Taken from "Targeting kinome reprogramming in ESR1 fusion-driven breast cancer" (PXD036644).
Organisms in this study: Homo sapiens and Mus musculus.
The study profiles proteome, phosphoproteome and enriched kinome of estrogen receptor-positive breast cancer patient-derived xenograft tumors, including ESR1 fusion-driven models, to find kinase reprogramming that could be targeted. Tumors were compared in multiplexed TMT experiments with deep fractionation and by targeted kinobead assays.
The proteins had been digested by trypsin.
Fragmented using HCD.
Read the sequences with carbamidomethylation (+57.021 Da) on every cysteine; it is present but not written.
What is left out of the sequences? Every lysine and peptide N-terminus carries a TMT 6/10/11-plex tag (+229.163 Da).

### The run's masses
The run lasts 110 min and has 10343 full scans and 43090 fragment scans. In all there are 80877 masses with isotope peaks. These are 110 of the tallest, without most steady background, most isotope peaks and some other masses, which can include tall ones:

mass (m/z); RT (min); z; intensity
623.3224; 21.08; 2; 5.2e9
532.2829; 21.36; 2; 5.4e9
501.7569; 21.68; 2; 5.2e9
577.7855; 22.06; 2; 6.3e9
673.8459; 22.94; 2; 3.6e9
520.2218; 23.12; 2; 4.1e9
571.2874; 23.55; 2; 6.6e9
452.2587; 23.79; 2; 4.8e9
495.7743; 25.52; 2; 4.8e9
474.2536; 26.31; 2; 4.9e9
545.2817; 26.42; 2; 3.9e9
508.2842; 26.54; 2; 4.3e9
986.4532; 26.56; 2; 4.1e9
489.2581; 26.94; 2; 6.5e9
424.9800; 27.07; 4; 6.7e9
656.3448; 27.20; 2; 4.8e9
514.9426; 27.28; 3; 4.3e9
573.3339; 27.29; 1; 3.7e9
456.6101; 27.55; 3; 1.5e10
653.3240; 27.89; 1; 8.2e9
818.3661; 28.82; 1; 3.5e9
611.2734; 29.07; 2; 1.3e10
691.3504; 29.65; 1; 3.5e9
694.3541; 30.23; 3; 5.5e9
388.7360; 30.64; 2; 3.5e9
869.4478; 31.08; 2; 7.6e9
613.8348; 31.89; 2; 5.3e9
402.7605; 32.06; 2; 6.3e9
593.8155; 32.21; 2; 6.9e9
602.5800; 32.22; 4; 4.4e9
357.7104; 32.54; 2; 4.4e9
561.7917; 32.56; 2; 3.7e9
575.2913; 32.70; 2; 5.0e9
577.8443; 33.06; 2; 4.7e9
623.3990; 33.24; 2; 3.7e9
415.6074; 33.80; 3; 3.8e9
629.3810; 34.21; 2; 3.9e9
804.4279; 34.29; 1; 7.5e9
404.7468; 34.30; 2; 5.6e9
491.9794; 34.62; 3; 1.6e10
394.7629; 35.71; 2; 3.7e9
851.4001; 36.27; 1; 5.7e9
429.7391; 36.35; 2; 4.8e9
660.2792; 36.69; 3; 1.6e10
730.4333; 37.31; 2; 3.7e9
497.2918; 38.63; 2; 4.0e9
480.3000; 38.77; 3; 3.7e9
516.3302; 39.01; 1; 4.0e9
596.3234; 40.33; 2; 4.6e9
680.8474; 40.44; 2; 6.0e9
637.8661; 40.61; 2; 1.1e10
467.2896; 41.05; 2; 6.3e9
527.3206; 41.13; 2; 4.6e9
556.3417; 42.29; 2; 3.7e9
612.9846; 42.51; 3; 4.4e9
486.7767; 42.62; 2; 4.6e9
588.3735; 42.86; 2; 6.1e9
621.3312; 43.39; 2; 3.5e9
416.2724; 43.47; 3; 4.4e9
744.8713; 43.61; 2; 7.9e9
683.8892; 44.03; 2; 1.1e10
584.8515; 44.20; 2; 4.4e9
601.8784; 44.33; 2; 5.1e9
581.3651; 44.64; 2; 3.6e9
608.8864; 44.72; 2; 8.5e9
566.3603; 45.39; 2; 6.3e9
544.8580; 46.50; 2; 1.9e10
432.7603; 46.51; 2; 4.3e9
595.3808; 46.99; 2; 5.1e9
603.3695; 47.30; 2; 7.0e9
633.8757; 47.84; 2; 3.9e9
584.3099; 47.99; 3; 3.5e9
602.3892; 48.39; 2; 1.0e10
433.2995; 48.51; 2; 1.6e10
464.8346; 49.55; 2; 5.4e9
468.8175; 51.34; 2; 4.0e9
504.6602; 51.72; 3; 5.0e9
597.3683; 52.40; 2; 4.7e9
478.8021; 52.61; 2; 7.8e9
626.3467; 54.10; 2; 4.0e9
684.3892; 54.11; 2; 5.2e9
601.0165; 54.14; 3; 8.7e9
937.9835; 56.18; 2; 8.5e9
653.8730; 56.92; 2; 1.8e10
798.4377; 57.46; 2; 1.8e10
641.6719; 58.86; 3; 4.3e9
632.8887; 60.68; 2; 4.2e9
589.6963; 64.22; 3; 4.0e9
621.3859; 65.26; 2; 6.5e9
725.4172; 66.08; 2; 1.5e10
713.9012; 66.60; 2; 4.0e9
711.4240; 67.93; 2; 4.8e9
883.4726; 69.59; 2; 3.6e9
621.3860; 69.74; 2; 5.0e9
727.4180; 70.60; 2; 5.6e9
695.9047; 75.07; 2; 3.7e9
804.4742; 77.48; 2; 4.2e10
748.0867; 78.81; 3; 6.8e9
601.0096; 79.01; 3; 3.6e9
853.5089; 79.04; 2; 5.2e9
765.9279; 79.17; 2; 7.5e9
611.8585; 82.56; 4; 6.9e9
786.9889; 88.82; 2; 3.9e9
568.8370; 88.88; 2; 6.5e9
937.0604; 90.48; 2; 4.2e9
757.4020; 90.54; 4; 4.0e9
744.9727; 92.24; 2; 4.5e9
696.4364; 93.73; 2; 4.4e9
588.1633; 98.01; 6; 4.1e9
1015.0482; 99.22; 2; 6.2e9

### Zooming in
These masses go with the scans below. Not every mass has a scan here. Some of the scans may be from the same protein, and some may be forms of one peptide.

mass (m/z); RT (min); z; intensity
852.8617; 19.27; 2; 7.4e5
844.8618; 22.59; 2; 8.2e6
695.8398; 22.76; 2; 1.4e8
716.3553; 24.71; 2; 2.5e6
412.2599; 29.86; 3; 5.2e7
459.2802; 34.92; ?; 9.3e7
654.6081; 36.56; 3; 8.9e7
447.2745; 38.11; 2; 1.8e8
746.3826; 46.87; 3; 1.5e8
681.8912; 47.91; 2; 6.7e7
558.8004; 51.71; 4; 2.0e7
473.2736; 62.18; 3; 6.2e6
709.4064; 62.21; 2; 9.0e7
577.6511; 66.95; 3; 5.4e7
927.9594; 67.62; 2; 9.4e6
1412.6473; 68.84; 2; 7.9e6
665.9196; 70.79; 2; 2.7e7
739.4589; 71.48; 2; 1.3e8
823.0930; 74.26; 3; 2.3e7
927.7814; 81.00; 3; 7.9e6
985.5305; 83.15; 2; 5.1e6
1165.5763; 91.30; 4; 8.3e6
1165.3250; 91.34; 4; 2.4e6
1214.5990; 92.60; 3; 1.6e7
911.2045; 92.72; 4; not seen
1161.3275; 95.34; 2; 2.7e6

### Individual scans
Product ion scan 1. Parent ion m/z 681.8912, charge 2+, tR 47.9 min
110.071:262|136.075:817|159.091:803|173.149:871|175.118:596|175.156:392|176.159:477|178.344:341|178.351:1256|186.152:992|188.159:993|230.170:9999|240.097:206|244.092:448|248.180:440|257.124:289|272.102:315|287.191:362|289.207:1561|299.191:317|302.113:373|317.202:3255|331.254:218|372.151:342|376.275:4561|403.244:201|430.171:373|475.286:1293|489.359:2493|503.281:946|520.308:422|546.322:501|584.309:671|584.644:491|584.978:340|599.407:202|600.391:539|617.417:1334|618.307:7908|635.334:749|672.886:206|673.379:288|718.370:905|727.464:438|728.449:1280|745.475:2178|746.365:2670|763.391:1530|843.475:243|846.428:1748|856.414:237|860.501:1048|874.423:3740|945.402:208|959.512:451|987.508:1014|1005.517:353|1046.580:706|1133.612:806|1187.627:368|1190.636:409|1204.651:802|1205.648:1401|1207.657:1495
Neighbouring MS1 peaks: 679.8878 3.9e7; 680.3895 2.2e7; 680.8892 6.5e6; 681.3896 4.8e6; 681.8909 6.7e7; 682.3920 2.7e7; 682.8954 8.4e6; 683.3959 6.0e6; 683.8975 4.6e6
Explained peaks: y1 +K 376.275, y2 +I 489.359, y3 +Q 617.417, y4 +Q 745.475, y5 +D 860.501, y6 +W 1046.580, b1 +S 317.202, b2 +W 503.281, b3 +D 618.307, b4 +Q 746.365, b5 +Q 874.423, b6 +I 987.508, y3-H2O 599.407, y3-NH3 600.391, y4-H2O 727.464, y4-NH3 728.449, y5-NH3 843.475, b5-H2O 856.414, a1 289.207, a2 475.286, a4 718.370, a5 846.428, a6 959.512, precursor-H2O^2 672.886, precursor-NH3^2 673.379, internal DQ 244.092, internal QQ 257.124, internal WD 302.113, internal DQQ 372.151, internal WDQ 430.171, imm(W) 159.091, tag ion 230.170
Top candidate: SWDQQIK [high]

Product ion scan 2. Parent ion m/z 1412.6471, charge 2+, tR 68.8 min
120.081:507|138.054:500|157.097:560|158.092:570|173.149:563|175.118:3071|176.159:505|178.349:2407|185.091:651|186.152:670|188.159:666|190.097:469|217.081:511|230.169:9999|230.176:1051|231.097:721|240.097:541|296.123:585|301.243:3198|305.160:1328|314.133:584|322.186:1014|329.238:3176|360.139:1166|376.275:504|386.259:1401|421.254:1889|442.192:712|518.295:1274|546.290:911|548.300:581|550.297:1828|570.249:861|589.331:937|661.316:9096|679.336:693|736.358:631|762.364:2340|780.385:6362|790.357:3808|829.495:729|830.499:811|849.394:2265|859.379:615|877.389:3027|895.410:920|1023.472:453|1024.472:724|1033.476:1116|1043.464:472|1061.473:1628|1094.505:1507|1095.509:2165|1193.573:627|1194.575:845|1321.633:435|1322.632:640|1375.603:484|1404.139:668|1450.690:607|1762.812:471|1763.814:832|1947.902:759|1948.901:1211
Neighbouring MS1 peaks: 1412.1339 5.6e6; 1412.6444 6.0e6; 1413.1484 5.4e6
Explained peaks: y1 +R 175.118, y2 +F 322.186, y3 +V 421.254, y4 +E 550.297, y5 +E 679.336, y6 +T 780.385, y7 +D 895.410, y8 +Q 1023.472, y9 +A 1094.505, y10 +V 1193.573, y11 +Q 1321.633, y15 1762.812, b1 +V 329.238, b2 +G 386.259, b3 +C 546.290, b4 +D 661.316, b5 +E 790.357, b6 +S 877.389, b8 +PS 1061.473, y1-NH3 158.092, y2-NH3 305.160, b6-H2O 859.379, b8-H2O 1043.464, a1 301.243, a3 518.295, a5 762.364, a6 849.394, a8 1033.476, internal SP-CO 157.097, internal SP 185.091, internal ES 217.081, internal TE 231.097, internal ESP-H2O 296.123, internal ESP 314.133, internal TEE 360.139, internal PSEQ 442.192, internal PSEQQ 570.249, imm(F) 120.081, tag ion 230.169, y8 iso1 1024.472, y9 iso1 1095.509, y10 iso1 1194.575, y11 iso1 1322.632, y15 iso1 1763.814
Top candidate: VGCDESPSPSEQQVAQDTEEVFR with an M+1 precursor [medium]; else VGCDESPSPSEQ[Deamidated]QVAQDTEEVFR [very low]
The 1 Da shift has two readings: isotope or deamidation.

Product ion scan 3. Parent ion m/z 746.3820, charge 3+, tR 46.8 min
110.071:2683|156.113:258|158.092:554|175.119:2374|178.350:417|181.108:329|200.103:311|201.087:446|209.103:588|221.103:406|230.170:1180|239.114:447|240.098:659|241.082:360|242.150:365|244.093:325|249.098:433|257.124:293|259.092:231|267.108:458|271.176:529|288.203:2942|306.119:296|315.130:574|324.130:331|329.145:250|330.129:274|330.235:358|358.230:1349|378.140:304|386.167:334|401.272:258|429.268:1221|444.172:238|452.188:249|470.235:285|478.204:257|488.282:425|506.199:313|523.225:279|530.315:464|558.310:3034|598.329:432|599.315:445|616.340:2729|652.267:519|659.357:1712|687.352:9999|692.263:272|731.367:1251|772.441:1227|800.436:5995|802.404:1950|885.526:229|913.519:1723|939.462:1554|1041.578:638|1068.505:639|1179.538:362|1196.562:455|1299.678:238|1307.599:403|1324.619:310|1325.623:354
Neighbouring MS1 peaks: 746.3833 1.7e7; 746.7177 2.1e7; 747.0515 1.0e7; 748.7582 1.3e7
Explained peaks: y1 +R 175.119, y2 +I 288.203, y4 +AE 488.282, y5 +Q 616.340, y6 +D 731.367, y7 +A 802.404, y8 +H 939.462, y8^2 470.235, y9 +E 1068.505, y10 +Q 1196.562, y11 +Q 1324.619, b1 +Q 358.230, b2 +A 429.268, b3 +E 558.310, b4 +E 687.352, b5 +L 800.436, b6 +I 913.519, b7 +Q 1041.578, y1-NH3 158.092, y2-NH3 271.176, y5-H2O 598.329, y5-NH3 599.315, y10-NH3 1179.538, y11-NH3 1307.599, a1 330.235, a2 401.272, a3 530.315, a4 659.357, a5 772.441, a6 885.526, internal HA-CO 181.108, internal QA 200.103, internal AE 201.087, internal HA 209.103, internal EH-CO 239.114, internal EE-H2O 241.082, internal IQ 242.150, internal DQ 244.093, internal EH-H2O 249.098, internal QQ 257.124, internal EE 259.092, internal EH 267.108, internal ADQ 315.130, internal HAD 324.130, internal QAE 329.145, internal AEE 330.129, internal QQE 386.167, internal DQAE 444.172, internal HADQ 452.188, internal QQEH 523.225, imm(H) 110.071, tag ion 230.170, y11 iso1 1325.623
Top candidate: QAEELIQQEHADQAEIR [high]

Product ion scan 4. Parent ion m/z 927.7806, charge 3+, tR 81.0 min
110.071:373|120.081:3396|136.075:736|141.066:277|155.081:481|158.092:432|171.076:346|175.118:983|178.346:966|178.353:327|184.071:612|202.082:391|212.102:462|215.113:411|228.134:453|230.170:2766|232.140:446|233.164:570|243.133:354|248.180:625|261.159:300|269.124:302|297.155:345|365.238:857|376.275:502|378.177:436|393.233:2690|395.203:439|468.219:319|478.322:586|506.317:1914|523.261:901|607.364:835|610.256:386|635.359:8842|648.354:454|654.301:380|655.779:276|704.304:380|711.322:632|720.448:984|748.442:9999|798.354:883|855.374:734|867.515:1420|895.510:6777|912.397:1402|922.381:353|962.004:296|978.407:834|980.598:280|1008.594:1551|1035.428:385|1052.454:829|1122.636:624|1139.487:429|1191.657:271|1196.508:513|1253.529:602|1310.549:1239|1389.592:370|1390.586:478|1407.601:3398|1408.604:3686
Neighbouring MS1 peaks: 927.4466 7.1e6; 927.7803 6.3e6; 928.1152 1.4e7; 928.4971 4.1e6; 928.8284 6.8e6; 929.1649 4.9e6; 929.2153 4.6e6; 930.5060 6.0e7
Explained peaks: none made
Top candidate: no confident match

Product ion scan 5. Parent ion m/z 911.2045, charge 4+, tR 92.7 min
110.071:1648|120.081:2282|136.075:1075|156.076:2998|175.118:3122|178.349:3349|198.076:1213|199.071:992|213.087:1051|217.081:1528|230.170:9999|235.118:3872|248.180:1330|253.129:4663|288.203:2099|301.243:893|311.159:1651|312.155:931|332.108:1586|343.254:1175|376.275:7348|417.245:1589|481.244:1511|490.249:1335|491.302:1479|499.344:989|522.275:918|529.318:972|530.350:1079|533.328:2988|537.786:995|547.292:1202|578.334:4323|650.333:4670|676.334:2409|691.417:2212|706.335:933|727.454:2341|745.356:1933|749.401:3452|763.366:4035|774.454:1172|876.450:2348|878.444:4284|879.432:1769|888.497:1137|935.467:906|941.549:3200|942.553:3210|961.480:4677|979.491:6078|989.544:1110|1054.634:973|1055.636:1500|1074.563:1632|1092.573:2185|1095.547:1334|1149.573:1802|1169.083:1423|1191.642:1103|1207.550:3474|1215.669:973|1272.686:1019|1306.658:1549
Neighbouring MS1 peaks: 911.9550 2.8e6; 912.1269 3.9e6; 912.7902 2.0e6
Explained peaks: y1 +R 175.118, y2 +L 288.203, y3 +E 417.245, y6 +SSD 706.335, b3 +STE 547.292, b4 +E 676.334, b5 +S 763.366, b6 +L 876.450, b9 +SED 1207.550, b5-H2O 745.356, imm(F) 120.081, tag ion 230.170
Top candidate: STEESLSEDVFTESELSPIREELVSSDELR [fairly high]
Probable co-eluting peptide: EYQVETIVDTLCTNM[Oxidation]LSDK/3 at m/z 911.80, with y1 376.275, y2 491.302, b2 522.275, y3 578.334, b3 650.333, y4 691.417, b4 749.401, b5 878.444, b6 979.491, b7 1092.573, b8 1191.642

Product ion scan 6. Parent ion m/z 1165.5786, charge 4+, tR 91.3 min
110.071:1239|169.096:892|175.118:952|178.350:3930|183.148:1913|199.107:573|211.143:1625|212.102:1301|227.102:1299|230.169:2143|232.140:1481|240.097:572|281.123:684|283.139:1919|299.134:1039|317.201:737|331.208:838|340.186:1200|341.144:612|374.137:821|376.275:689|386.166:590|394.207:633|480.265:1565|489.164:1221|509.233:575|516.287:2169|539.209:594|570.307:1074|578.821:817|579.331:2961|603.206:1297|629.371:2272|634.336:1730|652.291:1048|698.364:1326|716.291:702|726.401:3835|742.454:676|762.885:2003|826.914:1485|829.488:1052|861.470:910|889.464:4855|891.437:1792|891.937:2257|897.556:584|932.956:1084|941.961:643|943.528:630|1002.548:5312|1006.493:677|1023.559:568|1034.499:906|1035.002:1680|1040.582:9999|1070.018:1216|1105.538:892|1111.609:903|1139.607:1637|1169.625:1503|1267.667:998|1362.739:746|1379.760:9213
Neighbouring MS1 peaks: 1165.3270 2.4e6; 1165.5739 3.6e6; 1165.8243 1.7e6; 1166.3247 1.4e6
Explained peaks: y1 +R 175.118, y2 +G 232.140, y3 +V 331.208, y5 +GQ 516.287, y6 +L 629.371, y7 +I 742.454, y8 +S 829.488, y9 +N 943.528, y10 +P 1040.582, y11 +E 1169.625, y13 +PL 1379.760, b1 +S 317.201, b2 +Y 480.265, b3 +V 579.331, b4 +F 726.401, b5 +Y 889.464, b6 +L 1002.548, b7 +H 1139.607, b7^2 570.307, b8 +Q 1267.667, b8^2 634.336, b9^2 +Q 698.364, b10^2 +E 762.885, b11^2 +Q 826.914, b12^2 +E 891.437, b13^2 +T 941.961, b15^2 +QG 1034.499, b16^2 +A 1070.018, b17^2 +A 1105.538, y10-NH3 1023.559, y13-NH3 1362.739, b13-H2O^2 932.956, a5 861.470, a7 1111.609, internal AP 169.096, internal LP-CO 183.148, internal PE-CO 199.107, internal LP 211.143, internal NP 212.102, internal PE 227.102, internal PNS-H2O 281.123, internal PAN 283.139, internal PNS 299.134, internal PLE 340.186, internal NPE 341.144, internal PEM[Oxidation] 374.137, internal QQE 386.166, internal PEM[Oxidation]D 489.164, internal PANPE 509.233, internal PEM[Oxidation]DN 603.206, internal PEM[Oxidation]DNL 716.291, imm(H) 110.071, tag ion 230.169, b12^2 iso1 891.937, b15^2 iso1 1035.002
Top candidate: SYVFYLHQQEQETQGAAAPANPEM[Oxidation]DNLPLEPNSILGQVGR with an M+2 precursor [medium]; else SYVFYLHQQEQETQGAAAP[Oxidation]ANPEMDNLPLEPNSILGQVGR with an M+2 precursor [very low]; else SYVFYLHQQEQETQGAAAPANP[Oxidation]EMDNLPLEPNSILGQVGR with an M+2 precursor [very low]
Same sequence; the site is what is uncertain.

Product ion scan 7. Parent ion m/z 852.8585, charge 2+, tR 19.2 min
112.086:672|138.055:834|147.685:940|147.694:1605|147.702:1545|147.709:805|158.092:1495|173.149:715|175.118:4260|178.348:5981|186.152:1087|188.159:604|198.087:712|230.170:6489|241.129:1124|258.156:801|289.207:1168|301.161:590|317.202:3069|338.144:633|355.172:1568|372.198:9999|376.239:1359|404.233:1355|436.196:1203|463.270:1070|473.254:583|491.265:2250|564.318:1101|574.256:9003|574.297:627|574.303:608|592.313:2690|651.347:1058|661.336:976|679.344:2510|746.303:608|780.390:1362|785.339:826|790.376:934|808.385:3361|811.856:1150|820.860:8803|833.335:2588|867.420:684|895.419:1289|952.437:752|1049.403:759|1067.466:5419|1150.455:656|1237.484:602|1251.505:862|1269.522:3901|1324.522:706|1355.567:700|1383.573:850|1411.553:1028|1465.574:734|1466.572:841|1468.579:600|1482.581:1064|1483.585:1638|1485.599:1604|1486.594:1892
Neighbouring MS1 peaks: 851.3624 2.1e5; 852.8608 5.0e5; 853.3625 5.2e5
Explained peaks: y1 +R 175.118, y3 +NM[Oxidation] 436.196, b1 +S 317.202, b2 +S 404.233, b3 +S 491.265, b4 +T 592.313, b5 +S 679.344, b6 +E 808.385, b7 +S 895.419, b8 +G 952.437, b9 +D 1067.466, b11 +SD 1269.522, b12 +N 1383.573, y1-NH3 158.092, y2-CH4SO 258.156, y3-CH4SO 372.198, y5-CH4SO 574.256, y7-CH4SO 746.303, y8-CH4SO 833.335, y11-CH4SO 1150.455, y12-CH4SO 1237.484, y13-CH4SO 1324.522, b3-H2O 473.254, b4-H2O 574.303, b5-H2O 661.336, b6-H2O 790.376, b11-H2O 1251.505, a1 289.207, a2 376.239, a3 463.270, a4 564.318, a5 651.347, a6 780.390, a7 867.420, a12 1355.567, precursor-CH4SO^2 820.860, imm(R-NH3) 112.086, tag ion 230.170
Top candidate: SSSTSESGDSDNM[Oxidation]R [high]

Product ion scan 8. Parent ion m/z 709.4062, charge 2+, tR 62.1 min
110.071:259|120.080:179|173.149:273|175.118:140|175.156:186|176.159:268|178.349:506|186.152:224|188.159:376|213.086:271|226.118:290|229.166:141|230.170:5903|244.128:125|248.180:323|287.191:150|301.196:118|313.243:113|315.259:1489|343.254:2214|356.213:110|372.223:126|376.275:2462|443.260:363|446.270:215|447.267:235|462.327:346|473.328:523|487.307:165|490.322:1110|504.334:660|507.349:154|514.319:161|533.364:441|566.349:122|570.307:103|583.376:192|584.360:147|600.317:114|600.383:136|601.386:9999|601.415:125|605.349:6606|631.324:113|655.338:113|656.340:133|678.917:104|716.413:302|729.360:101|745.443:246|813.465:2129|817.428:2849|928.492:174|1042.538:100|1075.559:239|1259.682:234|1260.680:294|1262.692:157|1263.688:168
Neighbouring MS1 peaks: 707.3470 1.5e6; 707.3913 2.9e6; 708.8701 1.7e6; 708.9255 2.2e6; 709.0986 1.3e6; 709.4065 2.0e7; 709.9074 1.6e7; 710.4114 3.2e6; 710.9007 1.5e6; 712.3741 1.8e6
Explained peaks: y1 +K 376.275, y2 +Q 504.334, y3 +P 601.386, y4 +D 716.413, y5 +P 813.465, y6 +D 928.492, y7 +F 1075.559, b1 +L 343.254, b2 +F 490.322, b3 +D 605.349, b5 +PD 817.428, b7 +PQ 1042.538, y2-NH3 487.307, y3-H2O 583.376, y3-NH3 584.360, a1 315.259, a2 462.327, internal DP 213.086, internal PQ 226.118, imm(F) 120.080, tag ion 230.170
Top candidate: LFDPDPQK [high]

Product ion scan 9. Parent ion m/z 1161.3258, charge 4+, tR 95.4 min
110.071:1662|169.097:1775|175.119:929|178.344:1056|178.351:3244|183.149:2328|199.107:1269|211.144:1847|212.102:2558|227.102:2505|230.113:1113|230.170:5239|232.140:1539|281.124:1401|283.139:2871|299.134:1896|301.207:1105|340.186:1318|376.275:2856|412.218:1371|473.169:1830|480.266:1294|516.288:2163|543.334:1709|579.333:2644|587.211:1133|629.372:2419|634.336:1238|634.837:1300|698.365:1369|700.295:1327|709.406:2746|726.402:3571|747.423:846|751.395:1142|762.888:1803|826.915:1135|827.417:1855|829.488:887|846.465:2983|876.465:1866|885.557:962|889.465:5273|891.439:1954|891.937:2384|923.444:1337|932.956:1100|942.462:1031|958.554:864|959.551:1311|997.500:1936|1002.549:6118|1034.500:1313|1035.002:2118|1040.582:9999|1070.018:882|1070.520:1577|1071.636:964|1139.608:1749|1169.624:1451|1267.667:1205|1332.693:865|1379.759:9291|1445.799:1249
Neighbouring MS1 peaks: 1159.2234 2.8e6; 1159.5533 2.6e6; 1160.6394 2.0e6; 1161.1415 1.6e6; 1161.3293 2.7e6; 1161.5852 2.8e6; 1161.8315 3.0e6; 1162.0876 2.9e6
Explained peaks: y1 +R 175.119, y2 +G 232.140, y5 +GQV 516.288, y6 +L 629.372, y8 +SI 829.488, y10 +PN 1040.582, y11 +E 1169.624, y13 +PL 1379.759, b2 +SY 480.266, b3 +V 579.333, b4 +F 726.402, b5 +Y 889.465, b6 +L 1002.549, b7 +H 1139.608, b8 +Q 1267.667, b8^2 634.336, b9^2 +Q 698.365, b10^2 +E 762.888, b11^2 +Q 826.915, b12^2 +E 891.439, b15^2 +TQG 1034.500, b16^2 +A 1070.018, b13-H2O^2 932.956, internal AP 169.097, internal LP-CO 183.149, internal PE-CO 199.107, internal LP 211.144, internal NP 212.102, internal PE 227.102, internal TQ 230.113, internal PNS-H2O 281.124, internal PAN 283.139, internal PNS 299.134, internal PLE 340.186, internal PNSI 412.218, internal PEMD 473.169, internal PEMDN 587.211, internal PEMDNL 700.295, imm(H) 110.071, tag ion 230.170, b8^2 iso1 634.837, b11^2 iso1 827.417, b12^2 iso1 891.937, b15^2 iso1 1035.002, b16^2 iso1 1070.520
Top candidate: SYVFYLHQQEQETQGAAAPANPEMDNLPLEPNSILGQVGR with an M+1 precursor [fairly high]

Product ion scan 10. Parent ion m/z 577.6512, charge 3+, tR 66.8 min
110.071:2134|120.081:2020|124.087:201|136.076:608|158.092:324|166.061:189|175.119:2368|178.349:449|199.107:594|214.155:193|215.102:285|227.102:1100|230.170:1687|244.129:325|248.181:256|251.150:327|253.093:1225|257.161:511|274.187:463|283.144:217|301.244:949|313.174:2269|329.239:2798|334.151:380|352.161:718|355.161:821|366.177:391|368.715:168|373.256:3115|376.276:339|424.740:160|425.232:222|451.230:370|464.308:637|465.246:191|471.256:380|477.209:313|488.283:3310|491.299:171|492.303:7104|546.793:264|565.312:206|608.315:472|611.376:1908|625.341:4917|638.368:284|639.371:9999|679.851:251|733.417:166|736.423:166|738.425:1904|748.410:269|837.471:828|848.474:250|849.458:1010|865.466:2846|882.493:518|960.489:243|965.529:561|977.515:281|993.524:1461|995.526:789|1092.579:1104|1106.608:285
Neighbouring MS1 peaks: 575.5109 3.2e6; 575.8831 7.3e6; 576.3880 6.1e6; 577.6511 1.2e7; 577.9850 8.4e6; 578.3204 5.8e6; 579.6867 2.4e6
Explained peaks: y1 +R 175.119, y2 +V 274.187, y3 +V 373.256, y4 +D 488.283, y5 +H 625.341, y5^2 313.174, y6 +I 738.425, y8 +EQ 995.526, y9 +P 1092.579, y9^2 546.793, b1 +V 329.239, b2 +Y 492.303, b3 +F 639.371, b4 +P 736.423, b5 +E 865.466, b6 +Q 993.524, b7 +I 1106.608, b9^2 +HD 679.851, y1-NH3 158.092, y2-NH3 257.161, y4-NH3 471.256, y5-NH3 608.315, y7-H2O 848.474, y7-NH3 849.458, y7-H2O^2 424.740, y7-NH3^2 425.232, y8-H2O 977.515, a1 301.244, a2 464.308, a3 611.376, a5 837.471, a6 965.529, internal PE-CO 199.107, internal DV 215.102, internal PE 227.102, internal IH 251.150, internal HD 253.093, internal HDV 352.161, internal PEQ 355.161, internal IHD 366.177, internal HDVV 451.230, internal IHDV 465.246, imm(H) 110.071, imm(F) 120.081, imm(Y) 136.076, tag ion 230.170
Top candidate: VYFPEQIHDVVR [high]

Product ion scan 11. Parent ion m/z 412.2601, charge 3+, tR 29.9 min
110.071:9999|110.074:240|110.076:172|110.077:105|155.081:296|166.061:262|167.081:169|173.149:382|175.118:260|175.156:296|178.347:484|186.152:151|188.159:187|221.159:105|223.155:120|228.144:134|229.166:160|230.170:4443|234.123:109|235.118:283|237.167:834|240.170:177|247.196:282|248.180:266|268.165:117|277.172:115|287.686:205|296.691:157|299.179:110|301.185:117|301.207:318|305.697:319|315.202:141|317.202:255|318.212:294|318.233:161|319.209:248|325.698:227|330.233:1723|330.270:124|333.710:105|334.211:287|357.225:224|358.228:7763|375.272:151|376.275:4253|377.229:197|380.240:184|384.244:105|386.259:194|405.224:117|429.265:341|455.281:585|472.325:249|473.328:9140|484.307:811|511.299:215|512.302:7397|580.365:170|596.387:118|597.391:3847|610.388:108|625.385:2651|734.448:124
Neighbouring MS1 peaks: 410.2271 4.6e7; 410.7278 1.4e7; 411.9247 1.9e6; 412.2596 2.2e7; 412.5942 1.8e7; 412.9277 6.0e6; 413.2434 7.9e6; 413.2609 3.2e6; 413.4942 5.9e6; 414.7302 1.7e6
Explained peaks: y1 +K 376.275, y2 +P 473.328, y2^2 237.167, y3 +H 610.388, y3^2 305.697, b1 +Q 358.228, b2 +P 455.281, b3 +G 512.302, b4 +I 625.385, a1 330.233, a3 484.307, a4 597.391, internal PG 155.081, internal HP 235.118, internal PGI 268.165, internal PGIH 405.224, imm(H) 110.071, tag ion 230.170
Top candidate: QPGIHPK [high]

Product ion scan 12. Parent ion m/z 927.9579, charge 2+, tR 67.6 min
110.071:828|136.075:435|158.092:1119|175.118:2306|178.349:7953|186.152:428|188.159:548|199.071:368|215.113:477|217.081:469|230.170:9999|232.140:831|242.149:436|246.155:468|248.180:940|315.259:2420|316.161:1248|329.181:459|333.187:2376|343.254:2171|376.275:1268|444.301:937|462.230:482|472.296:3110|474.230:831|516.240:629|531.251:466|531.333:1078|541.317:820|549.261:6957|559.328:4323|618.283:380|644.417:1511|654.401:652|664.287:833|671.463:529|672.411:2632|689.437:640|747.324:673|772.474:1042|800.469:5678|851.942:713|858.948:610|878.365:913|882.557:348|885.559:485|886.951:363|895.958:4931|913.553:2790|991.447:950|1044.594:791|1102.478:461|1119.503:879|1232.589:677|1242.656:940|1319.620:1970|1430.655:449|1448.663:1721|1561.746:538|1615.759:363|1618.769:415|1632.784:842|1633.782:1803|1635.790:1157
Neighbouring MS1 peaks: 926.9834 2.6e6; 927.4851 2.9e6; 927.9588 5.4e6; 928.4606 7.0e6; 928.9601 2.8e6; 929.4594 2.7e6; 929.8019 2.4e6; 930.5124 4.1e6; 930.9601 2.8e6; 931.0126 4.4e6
Explained peaks: y1 +R 175.118, y2 +G 232.140, y3 +T 333.187, y4 +E 462.230, y5 +S 549.261, y6 +D 664.287, b1 +I 343.254, b2 +E 472.296, b3 +S 559.328, b4 +I 672.411, b5 +Q 800.469, b6 +L 913.553, b7 +M 1044.594, y1-NH3 158.092, y2-NH3 215.113, y3-NH3 316.161, y5-H2O 531.251, y7-CH4SO 747.324, y8-CH4SO 878.365, y9-CH4SO 991.447, y10-CH4SO 1119.503, y11-CH4SO 1232.589, y12-CH4SO 1319.620, y13-CH4SO 1448.663, b3-H2O 541.317, b4-H2O 654.401, b9-CH4SO 1242.656, a1 315.259, a2 444.301, a3 531.333, a4 644.417, a5 772.474, a6 885.559, precursor-CH4SO^2 895.958, internal ES-H2O 199.071, internal ES 217.081, internal IQ 242.149, internal SIQ 329.181, tag ion 230.170
Top candidate: IESIQLMM[Oxidation]DSETGR [fairly high]; else IESIQLM[Oxidation]MDSETGR [very low]
Same sequence; the site is what is uncertain.

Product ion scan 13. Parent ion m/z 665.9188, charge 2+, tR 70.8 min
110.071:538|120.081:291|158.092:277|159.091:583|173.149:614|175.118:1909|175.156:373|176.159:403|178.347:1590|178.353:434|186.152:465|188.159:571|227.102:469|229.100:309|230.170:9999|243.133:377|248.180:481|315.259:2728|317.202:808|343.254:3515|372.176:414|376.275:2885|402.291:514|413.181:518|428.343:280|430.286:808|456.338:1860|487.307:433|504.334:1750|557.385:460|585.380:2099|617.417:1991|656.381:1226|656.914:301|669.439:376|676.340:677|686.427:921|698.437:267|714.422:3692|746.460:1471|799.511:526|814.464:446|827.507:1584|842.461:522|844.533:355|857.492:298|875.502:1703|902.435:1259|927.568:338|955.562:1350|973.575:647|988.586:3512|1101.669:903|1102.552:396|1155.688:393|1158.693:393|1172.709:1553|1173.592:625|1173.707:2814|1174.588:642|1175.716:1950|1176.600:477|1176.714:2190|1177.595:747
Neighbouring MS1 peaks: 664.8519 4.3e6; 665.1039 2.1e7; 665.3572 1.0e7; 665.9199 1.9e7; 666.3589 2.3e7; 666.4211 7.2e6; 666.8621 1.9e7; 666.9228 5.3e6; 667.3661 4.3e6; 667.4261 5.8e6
Explained peaks: y1 +K 376.275, y2 +Q 504.334, y3 +L 617.417, y4 +E 746.460, y5 +E 875.502, y6 +L 988.586, b1 +L 343.254, b2 +L 456.338, b3 +E 585.380, b4 +E 714.422, b5 +L 827.507, b6 +Q 955.562, y2-NH3 487.307, y5-H2O 857.492, a1 315.259, a2 428.343, a3 557.385, a4 686.427, a5 799.511, a6 927.568, precursor-H2O^2 656.914, internal LE 243.133, internal LEE 372.176, tag ion 230.170
Top candidate: LLEELQK [very low]; else IIEEIQK [very low]; else ILEELQK [very low]; else LIEEIQK [very low]
The sequence fits with Ile and with Leu.
Probable co-eluting peptide: SLPEWLSDR/2 at m/z 666.36, with y1 175.118, b2 430.286, b4 656.381, y5 676.340, b5 842.461, y7 902.435

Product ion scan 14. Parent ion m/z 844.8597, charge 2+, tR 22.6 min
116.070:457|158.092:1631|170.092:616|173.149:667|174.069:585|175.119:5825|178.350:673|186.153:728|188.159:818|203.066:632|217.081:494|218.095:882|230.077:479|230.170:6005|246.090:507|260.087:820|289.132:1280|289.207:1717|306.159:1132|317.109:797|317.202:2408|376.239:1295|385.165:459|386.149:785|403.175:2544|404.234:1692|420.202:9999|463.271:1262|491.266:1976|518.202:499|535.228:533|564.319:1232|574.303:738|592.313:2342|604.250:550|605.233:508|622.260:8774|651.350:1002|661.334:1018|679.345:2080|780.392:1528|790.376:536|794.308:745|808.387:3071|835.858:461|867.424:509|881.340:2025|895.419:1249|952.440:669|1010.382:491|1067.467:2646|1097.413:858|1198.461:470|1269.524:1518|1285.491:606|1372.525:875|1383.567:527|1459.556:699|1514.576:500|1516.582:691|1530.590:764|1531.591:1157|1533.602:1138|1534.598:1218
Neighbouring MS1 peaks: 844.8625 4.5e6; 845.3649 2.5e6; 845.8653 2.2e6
Against scan 7, the neutral mass is about 16.00 Da lighter. Shared peaks include scan 7's b5, b6, b7, b8, b9, b11, b12 and y1. Shifted by that mass: that scan's y3 to 420.202.
Explained peaks: y1 +R 175.119, y2 +M 306.159, y3 +N 420.202, y4 +D 535.228, y5 +S 622.260, y7 +GD 794.308, y8 +S 881.340, y9 +E 1010.382, y10 +S 1097.413, y11 +T 1198.461, y12 +S 1285.491, y13 +S 1372.525, b1 +S 317.202, b2 +S 404.234, b3 +S 491.266, b4 +T 592.313, b5 +S 679.345, b6 +E 808.387, b7 +S 895.419, b8 +G 952.440, b9 +D 1067.467, b11 +SD 1269.524, b12 +N 1383.567, y1-NH3 158.092, y2-NH3 289.132, y3-NH3 403.175, y4-NH3 518.202, y5-H2O 604.250, y5-NH3 605.233, b4-H2O 574.303, b5-H2O 661.334, b6-H2O 790.376, a1 289.207, a2 376.239, a3 463.271, a4 564.319, a5 651.350, a6 780.392, a7 867.424, precursor-H2O^2 835.858, internal DS 203.066, internal SE 217.081, internal NM-CO 218.095, internal DN 230.077, internal NM 246.090, internal SGD 260.087, internal SDN 317.109, tag ion 230.170
Top candidate: SSSTSESGDSDNMR [high]

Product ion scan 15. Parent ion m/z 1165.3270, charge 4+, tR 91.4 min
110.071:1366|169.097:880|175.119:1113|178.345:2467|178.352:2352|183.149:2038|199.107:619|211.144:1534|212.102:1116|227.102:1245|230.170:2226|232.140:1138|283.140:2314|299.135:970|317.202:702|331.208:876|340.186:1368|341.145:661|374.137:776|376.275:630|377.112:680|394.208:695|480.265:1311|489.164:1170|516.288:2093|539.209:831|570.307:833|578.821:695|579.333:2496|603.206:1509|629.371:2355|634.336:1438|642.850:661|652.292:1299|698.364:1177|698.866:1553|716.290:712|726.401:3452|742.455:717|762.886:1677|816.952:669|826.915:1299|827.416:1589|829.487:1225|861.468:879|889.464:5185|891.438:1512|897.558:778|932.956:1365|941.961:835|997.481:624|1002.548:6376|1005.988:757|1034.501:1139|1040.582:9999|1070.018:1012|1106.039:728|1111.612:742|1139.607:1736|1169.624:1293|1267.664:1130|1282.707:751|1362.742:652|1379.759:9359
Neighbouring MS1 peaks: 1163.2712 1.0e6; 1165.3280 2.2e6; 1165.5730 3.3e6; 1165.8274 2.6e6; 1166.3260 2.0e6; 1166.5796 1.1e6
Explained peaks: y1 +R 175.119, y2 +G 232.140, y3 +V 331.208, y5 +GQ 516.288, y6 +L 629.371, y7 +I 742.455, y8 +S 829.487, y10 +PN 1040.582, y11 +E 1169.624, y12 +L 1282.707, y13 +P 1379.759, y16^2 +DNL 861.468, b1 +S 317.202, b2 +Y 480.265, b3 +V 579.333, b4 +F 726.401, b5 +Y 889.464, b6 +L 1002.548, b7 +H 1139.607, b7^2 570.307, b8 +Q 1267.664, b8^2 634.336, b9^2 +Q 698.364, b10^2 +E 762.886, b11^2 +Q 826.915, b12^2 +E 891.438, b13^2 +T 941.961, b14^2 +Q 1005.988, b15^2 +G 1034.501, b16^2 +A 1070.018, y13-NH3 1362.742, b13-H2O^2 932.956, b14-NH3^2 997.481, a7 1111.612, internal AP 169.097, internal LP-CO 183.149, internal PE-CO 199.107, internal LP 211.144, internal NP 212.102, internal PE 227.102, internal PAN 283.140, internal PNS 299.135, internal PLE 340.186, internal NPE 341.145, internal PEM[Oxidation] 374.137, internal M[Oxidation]DN 377.112, internal PEM[Oxidation]D 489.164, internal PEM[Oxidation]DN 603.206, internal PEM[Oxidation]DNL 716.290, imm(H) 110.071, tag ion 230.170, b9^2 iso1 698.866, b11^2 iso1 827.416
Top candidate: SYVFYLHQQEQETQGAAAPANPEM[Oxidation]DNLPLEPNSILGQVGR with an M+1 precursor [low]; else SYVFYLHQQEQETQGAAAPANP[Oxidation]EMDNLPLEPNSILGQVGR with an M+1 precursor [very low]; else SYVFYLHQQEQETQGAAAP[Oxidation]ANPEMDNLPLEPNSILGQVGR with an M+1 precursor [very low]
Same sequence; the site is what is uncertain.

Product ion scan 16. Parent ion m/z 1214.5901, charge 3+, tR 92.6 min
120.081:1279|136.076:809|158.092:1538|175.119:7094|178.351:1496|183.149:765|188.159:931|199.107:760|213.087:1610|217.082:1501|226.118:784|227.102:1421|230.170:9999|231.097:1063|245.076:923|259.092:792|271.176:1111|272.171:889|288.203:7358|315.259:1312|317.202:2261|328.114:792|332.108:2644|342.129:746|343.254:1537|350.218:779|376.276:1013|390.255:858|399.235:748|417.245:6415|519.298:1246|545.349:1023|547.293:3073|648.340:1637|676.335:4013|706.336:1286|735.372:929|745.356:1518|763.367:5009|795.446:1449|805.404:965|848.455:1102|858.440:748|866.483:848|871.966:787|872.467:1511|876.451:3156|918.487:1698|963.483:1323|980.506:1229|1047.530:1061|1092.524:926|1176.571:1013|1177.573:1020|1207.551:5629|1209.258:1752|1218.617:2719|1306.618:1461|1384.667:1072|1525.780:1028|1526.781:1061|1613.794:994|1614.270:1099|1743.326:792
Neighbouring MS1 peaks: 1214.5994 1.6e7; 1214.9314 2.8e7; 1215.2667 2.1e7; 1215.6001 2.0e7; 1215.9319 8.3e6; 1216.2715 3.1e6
The same neutral mass as scan 5, at another charge and at about the same time. Recurring here: scan 5's b4, b5, b6, b9, y1, y2, y3 and y6.
Explained peaks: y1 +R 175.119, y2 +L 288.203, y3 +E 417.245, y6 +SSD 706.336, y7 +V 805.404, y8 +L 918.487, y9 +E 1047.530, y10 +E 1176.571, y15^2 871.966, b1 +S 317.202, b3 +TE 547.293, b4 +E 676.335, b5 +S 763.367, b6 +L 876.451, b7 +S 963.483, b8 +E 1092.524, b9 +D 1207.551, b10 +V 1306.618, y1-NH3 158.092, y2-NH3 271.176, y3-H2O 399.235, y13-NH3 1525.780, b5-H2O 745.356, b6-H2O 858.440, a2 390.255, a3 519.298, a4 648.340, a5 735.372, a6 848.455, internal TE-H2O 213.087, internal ES 217.082, internal TE 231.097, internal ED 245.076, internal EE 259.092, internal SED 332.108, imm(F) 120.081, tag ion 230.170, y15^2 iso1 872.467, y10 iso1 1177.573, y13-NH3 iso1 1526.781
Top candidate: STEESLSEDVFTESELSPIREELVSSDELR [high]

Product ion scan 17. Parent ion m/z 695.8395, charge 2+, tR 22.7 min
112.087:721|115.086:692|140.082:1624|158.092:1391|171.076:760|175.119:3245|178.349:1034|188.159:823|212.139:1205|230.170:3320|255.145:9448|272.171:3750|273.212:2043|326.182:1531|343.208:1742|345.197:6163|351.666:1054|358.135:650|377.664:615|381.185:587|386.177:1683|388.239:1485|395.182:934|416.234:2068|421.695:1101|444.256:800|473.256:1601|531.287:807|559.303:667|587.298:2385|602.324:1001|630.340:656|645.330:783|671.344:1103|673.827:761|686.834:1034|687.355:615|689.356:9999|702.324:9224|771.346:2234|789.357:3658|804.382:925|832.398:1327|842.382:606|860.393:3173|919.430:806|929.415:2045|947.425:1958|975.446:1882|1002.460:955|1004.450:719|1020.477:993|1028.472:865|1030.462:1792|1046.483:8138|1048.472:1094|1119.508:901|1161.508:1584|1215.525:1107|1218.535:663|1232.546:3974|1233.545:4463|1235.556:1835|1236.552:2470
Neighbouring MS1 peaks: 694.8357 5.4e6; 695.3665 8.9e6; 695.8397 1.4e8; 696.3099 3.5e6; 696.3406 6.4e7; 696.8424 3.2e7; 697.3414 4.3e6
Explained peaks: y1 +R 175.119, y2 +P 272.171, y3 +A 343.208, y4 +T 444.256, y5 +S 531.287, y6 +A 602.324, y7 +S 689.356, y8 +D 804.382, y10 +GN 975.446, y11 +A 1046.483, b1 +D 345.197, b2 +A 416.234, b3 +G 473.256, b4 +N 587.298, b5 +D 702.324, b6 +S 789.357, b7 +A 860.393, b8 +S 947.425, b9 +T 1048.472, b10 +A 1119.508, y1-NH3 158.092, y2-NH3 255.145, y3-NH3 326.182, y7-H2O 671.344, y11-H2O 1028.472, b6-H2O 771.346, b7-H2O 842.382, b8-H2O 929.415, b9-H2O 1030.462, a2 388.239, a4 559.303, a7 832.398, a8 919.430, a9 1020.477, precursor-H2O^2 686.834, internal AGND 358.135, imm(R-NH3) 112.087, tag ion 230.170
Top candidate: DAGNDSASTAPR [high]

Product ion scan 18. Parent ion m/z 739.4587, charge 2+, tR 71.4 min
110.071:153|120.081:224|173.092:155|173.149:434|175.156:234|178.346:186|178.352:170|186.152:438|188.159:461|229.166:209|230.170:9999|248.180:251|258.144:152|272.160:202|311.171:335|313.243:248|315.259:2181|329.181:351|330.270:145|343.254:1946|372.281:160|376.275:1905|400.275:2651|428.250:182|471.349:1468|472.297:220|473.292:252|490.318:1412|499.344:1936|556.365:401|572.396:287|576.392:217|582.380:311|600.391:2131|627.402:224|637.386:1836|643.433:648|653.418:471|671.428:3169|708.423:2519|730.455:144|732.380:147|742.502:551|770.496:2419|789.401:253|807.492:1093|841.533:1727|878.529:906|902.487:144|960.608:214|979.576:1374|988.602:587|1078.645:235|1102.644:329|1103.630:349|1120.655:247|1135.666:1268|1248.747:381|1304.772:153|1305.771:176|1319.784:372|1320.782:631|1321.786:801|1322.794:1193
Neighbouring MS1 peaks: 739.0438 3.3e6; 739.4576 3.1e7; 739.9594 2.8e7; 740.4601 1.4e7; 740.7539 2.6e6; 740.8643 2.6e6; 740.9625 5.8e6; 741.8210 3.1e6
Explained peaks: none made
Top candidate: unknown

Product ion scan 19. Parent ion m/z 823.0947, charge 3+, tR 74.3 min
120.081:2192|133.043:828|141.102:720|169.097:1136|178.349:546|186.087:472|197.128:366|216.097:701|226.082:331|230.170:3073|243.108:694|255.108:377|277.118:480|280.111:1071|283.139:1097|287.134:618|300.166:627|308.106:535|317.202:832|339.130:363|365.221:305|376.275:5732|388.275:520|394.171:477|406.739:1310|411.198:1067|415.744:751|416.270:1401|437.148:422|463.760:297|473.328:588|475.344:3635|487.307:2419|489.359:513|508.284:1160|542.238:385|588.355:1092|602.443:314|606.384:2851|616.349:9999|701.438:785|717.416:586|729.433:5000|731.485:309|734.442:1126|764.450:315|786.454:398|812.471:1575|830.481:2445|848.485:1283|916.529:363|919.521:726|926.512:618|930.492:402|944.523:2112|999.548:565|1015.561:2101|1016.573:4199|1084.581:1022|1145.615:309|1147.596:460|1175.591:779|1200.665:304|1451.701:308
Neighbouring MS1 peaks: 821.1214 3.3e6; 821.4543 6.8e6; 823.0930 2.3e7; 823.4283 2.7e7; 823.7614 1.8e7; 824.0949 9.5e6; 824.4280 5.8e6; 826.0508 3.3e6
Explained peaks: y1 +K 376.275, y2 +V 475.344, y3 +M 606.384, y4 +Q 734.442, y5 +N 848.485, y6 +A 919.521, y7 +P 1016.573, y8 +E 1145.615, b1 +S 317.202, b2 +V 416.270, b3 +A 487.307, b4 +E 616.349, b5 +I 729.433, b6 +T 830.481, b7 +N 944.523, b8 +A 1015.561, b9 +C 1175.591, b11 +FE 1451.701, y4-NH3 717.416, y7-NH3 999.548, b6-H2O 812.471, b7-H2O 926.512, a2 388.275, a4 588.355, a5 701.438, a7 916.529, a9 1147.596, internal PA-CO 141.102, internal PA 169.097, internal NA 186.087, internal TN 216.097, internal NQ 243.108, internal FE 277.118, internal CF-CO 280.111, internal PAN 283.139, internal TNA 287.134, internal CF 308.106, internal PANQ 411.198, internal CFE 437.148, internal PANQM 542.238, imm(F) 120.081, imm(C(cam)) 133.043, tag ion 230.170
Top candidate: SVAEITNACFEPANQMVK [high]

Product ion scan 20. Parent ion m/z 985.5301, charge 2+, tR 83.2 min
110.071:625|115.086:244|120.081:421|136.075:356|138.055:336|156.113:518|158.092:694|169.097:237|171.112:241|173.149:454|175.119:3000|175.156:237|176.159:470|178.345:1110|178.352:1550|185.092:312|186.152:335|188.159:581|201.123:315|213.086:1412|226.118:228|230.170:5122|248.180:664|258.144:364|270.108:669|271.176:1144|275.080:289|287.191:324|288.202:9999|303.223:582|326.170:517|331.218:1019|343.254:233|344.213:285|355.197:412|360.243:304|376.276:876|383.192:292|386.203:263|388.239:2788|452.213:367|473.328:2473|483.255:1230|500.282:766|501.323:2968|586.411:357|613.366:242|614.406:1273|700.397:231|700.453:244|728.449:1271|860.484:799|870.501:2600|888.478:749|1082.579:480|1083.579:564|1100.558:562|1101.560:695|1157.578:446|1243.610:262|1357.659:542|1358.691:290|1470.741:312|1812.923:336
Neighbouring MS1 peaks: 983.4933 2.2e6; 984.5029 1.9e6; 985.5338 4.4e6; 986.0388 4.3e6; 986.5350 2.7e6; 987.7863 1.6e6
Explained peaks: y1 +R 175.119, y2 +L 288.202, y4 +PD 500.282, y5 +I 613.366, y6 +S 700.397, y8 +GI 870.501, y10 +PD 1082.579, b1 +T 331.218, b2 +G 388.239, b3 +I 501.323, b4 +I 614.406, b5 +N 728.449, b6 +C 888.478, b8 +PD 1100.558, b9 +G 1157.578, y1-NH3 158.092, y2-NH3 271.176, y3-NH3 386.203, y4-NH3 483.255, a1 303.223, a2 360.243, a3 473.328, a4 586.411, a5 700.453, a6 860.484, internal GI 171.112, internal PD-CO 185.092, internal IS 201.123, internal PD 213.086, internal GIS 258.144, internal PDG 270.108, internal NC 275.080, internal IPD 326.170, internal PDGI 383.192, tag ion 230.170, y10 iso1 1083.579, b8 iso1 1101.560
Top candidate: TGIINCPDGISIPDLR [high]

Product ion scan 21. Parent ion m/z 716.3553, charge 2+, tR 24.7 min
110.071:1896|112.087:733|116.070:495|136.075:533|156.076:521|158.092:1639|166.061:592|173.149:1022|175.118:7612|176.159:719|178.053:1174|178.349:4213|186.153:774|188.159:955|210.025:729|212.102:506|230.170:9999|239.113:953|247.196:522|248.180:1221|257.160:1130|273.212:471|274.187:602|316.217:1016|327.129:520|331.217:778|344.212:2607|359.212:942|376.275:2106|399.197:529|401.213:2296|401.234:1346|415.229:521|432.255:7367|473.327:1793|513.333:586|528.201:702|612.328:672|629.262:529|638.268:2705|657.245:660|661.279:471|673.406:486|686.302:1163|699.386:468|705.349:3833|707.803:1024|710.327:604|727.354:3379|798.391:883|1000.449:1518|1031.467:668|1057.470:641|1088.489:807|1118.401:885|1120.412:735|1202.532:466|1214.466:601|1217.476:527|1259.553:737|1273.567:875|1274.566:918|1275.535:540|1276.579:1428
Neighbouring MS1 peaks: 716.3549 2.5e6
Explained peaks: y1 +R 175.118, y2 +V 274.187, y4 +GT 432.255, y7 +ASD 705.349, y10 +PND 1031.467, y11 +G 1088.489, b1 +N 344.212, b2 +G 401.234, b4 +PN 612.328, b5 +D 727.354, b6 +A 798.391, b8 +SD 1000.449, b9 +G 1057.470, y1-NH3 158.092, y2-NH3 257.160, y4-NH3 415.229, b5-NH3 710.327, a1 316.217, internal PN 212.102, internal PND 327.129, imm(R-NH3) 112.087, tag ion 230.170
Top candidate: NGPNDASDGTVR [high]

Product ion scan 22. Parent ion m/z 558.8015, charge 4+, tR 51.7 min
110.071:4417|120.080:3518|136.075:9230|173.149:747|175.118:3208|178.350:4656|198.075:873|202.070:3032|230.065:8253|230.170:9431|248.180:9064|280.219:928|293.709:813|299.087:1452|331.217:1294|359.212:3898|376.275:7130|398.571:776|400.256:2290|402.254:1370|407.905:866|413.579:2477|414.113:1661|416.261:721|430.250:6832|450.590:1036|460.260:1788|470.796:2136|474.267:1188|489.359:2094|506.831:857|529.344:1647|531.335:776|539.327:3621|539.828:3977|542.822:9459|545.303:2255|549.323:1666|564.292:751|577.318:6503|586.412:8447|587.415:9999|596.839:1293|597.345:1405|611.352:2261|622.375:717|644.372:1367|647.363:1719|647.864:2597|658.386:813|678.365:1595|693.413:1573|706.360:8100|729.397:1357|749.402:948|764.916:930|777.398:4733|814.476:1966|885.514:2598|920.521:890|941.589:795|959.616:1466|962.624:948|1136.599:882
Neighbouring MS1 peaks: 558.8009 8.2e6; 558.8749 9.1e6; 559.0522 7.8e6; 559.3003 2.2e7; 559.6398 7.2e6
Explained peaks: none made
Top candidate: no reliable match

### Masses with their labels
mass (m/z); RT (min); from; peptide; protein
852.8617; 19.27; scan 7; SSSTSESGDSDNM[Oxidation]R; ANKRD17
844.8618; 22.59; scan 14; SSSTSESGDSDNMR; ANKRD17
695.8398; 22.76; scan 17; DAGNDSASTAPR; OXR1
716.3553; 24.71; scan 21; NGPNDASDGTVR; HNRNPH3
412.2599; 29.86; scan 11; QPGIHPK; SLBP
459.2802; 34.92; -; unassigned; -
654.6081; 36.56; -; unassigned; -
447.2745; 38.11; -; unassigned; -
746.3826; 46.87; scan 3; QAEELIQQEHADQAEIR; IFIT3
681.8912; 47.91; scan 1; SWDQQIK; SLBP
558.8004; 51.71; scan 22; unassigned; -
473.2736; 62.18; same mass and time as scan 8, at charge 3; LFDPDPQK; ARMC8
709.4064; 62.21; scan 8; LFDPDPQK; ARMC8
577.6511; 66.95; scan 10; VYFPEQIHDVVR; NCEH1
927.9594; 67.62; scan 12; IESIQLMM[Oxidation]DSETGR (site uncertain); RBM39
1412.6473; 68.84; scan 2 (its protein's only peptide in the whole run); VGCDESPSPSEQQVAQDTEEVFR with an M+1 precursor (uncertain); Bak1 (rests on one peptide)
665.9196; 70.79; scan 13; LLEELQK (I or L uncertain); ANKRD17 (or a close relative)
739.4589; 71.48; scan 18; unassigned; -
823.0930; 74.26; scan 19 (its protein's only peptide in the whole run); SVAEITNACFEPANQMVK; TUBA1A (or a close relative) (rests on one peptide)
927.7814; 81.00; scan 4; unassigned; -
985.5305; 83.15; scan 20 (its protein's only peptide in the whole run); TGIINCPDGISIPDLR; KCTD20 (rests on one peptide)
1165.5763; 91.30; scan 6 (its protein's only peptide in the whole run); SYVFYLHQQEQETQGAAAPANPEM[Oxidation]DNLPLEPNSILGQVGR with an M+2 precursor (site uncertain); Bak1 (rests on one peptide)
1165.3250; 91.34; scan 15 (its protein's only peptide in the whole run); SYVFYLHQQEQETQGAAAPANPEM[Oxidation]DNLPLEPNSILGQVGR with an M+1 precursor (site uncertain); Bak1 (rests on one peptide)
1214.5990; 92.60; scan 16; STEESLSEDVFTESELSPIREELVSSDELR; OXR1
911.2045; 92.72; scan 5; STEESLSEDVFTESELSPIREELVSSDELR; OXR1
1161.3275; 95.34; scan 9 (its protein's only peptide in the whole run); SYVFYLHQQEQETQGAAAPANPEMDNLPLEPNSILGQVGR with an M+1 precursor; Bak1 (rests on one peptide)

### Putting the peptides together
- Scans 1 and 11: 2 peptides of Histone RNA hairpin-binding protein (SLBP, Q14493, Homo sapiens). These scans cover residues 164-170 and 182-188 of its 270 residues.
- Scans 2, 6, 9 and 15: 2 peptides of Bcl-2 homologous antagonist/killer (Bak1, O08734, Mus musculus). These scans cover residues 12-74 of its 209 residues.
- Scans 5, 16 and 17: 2 peptides of Oxidation resistance protein 1 (OXR1, Q8N573, Homo sapiens). These scans cover residues 318-359 of its 874 residues.
- Scans 7, 13 and 14: 2 peptides of Ankyrin repeat domain-containing protein 17 (ANKRD17, O75179, Homo sapiens). These scans cover residues 865-871 and 1605-1618 of its 2603 residues. 1 of the peptides could also come from a close relative.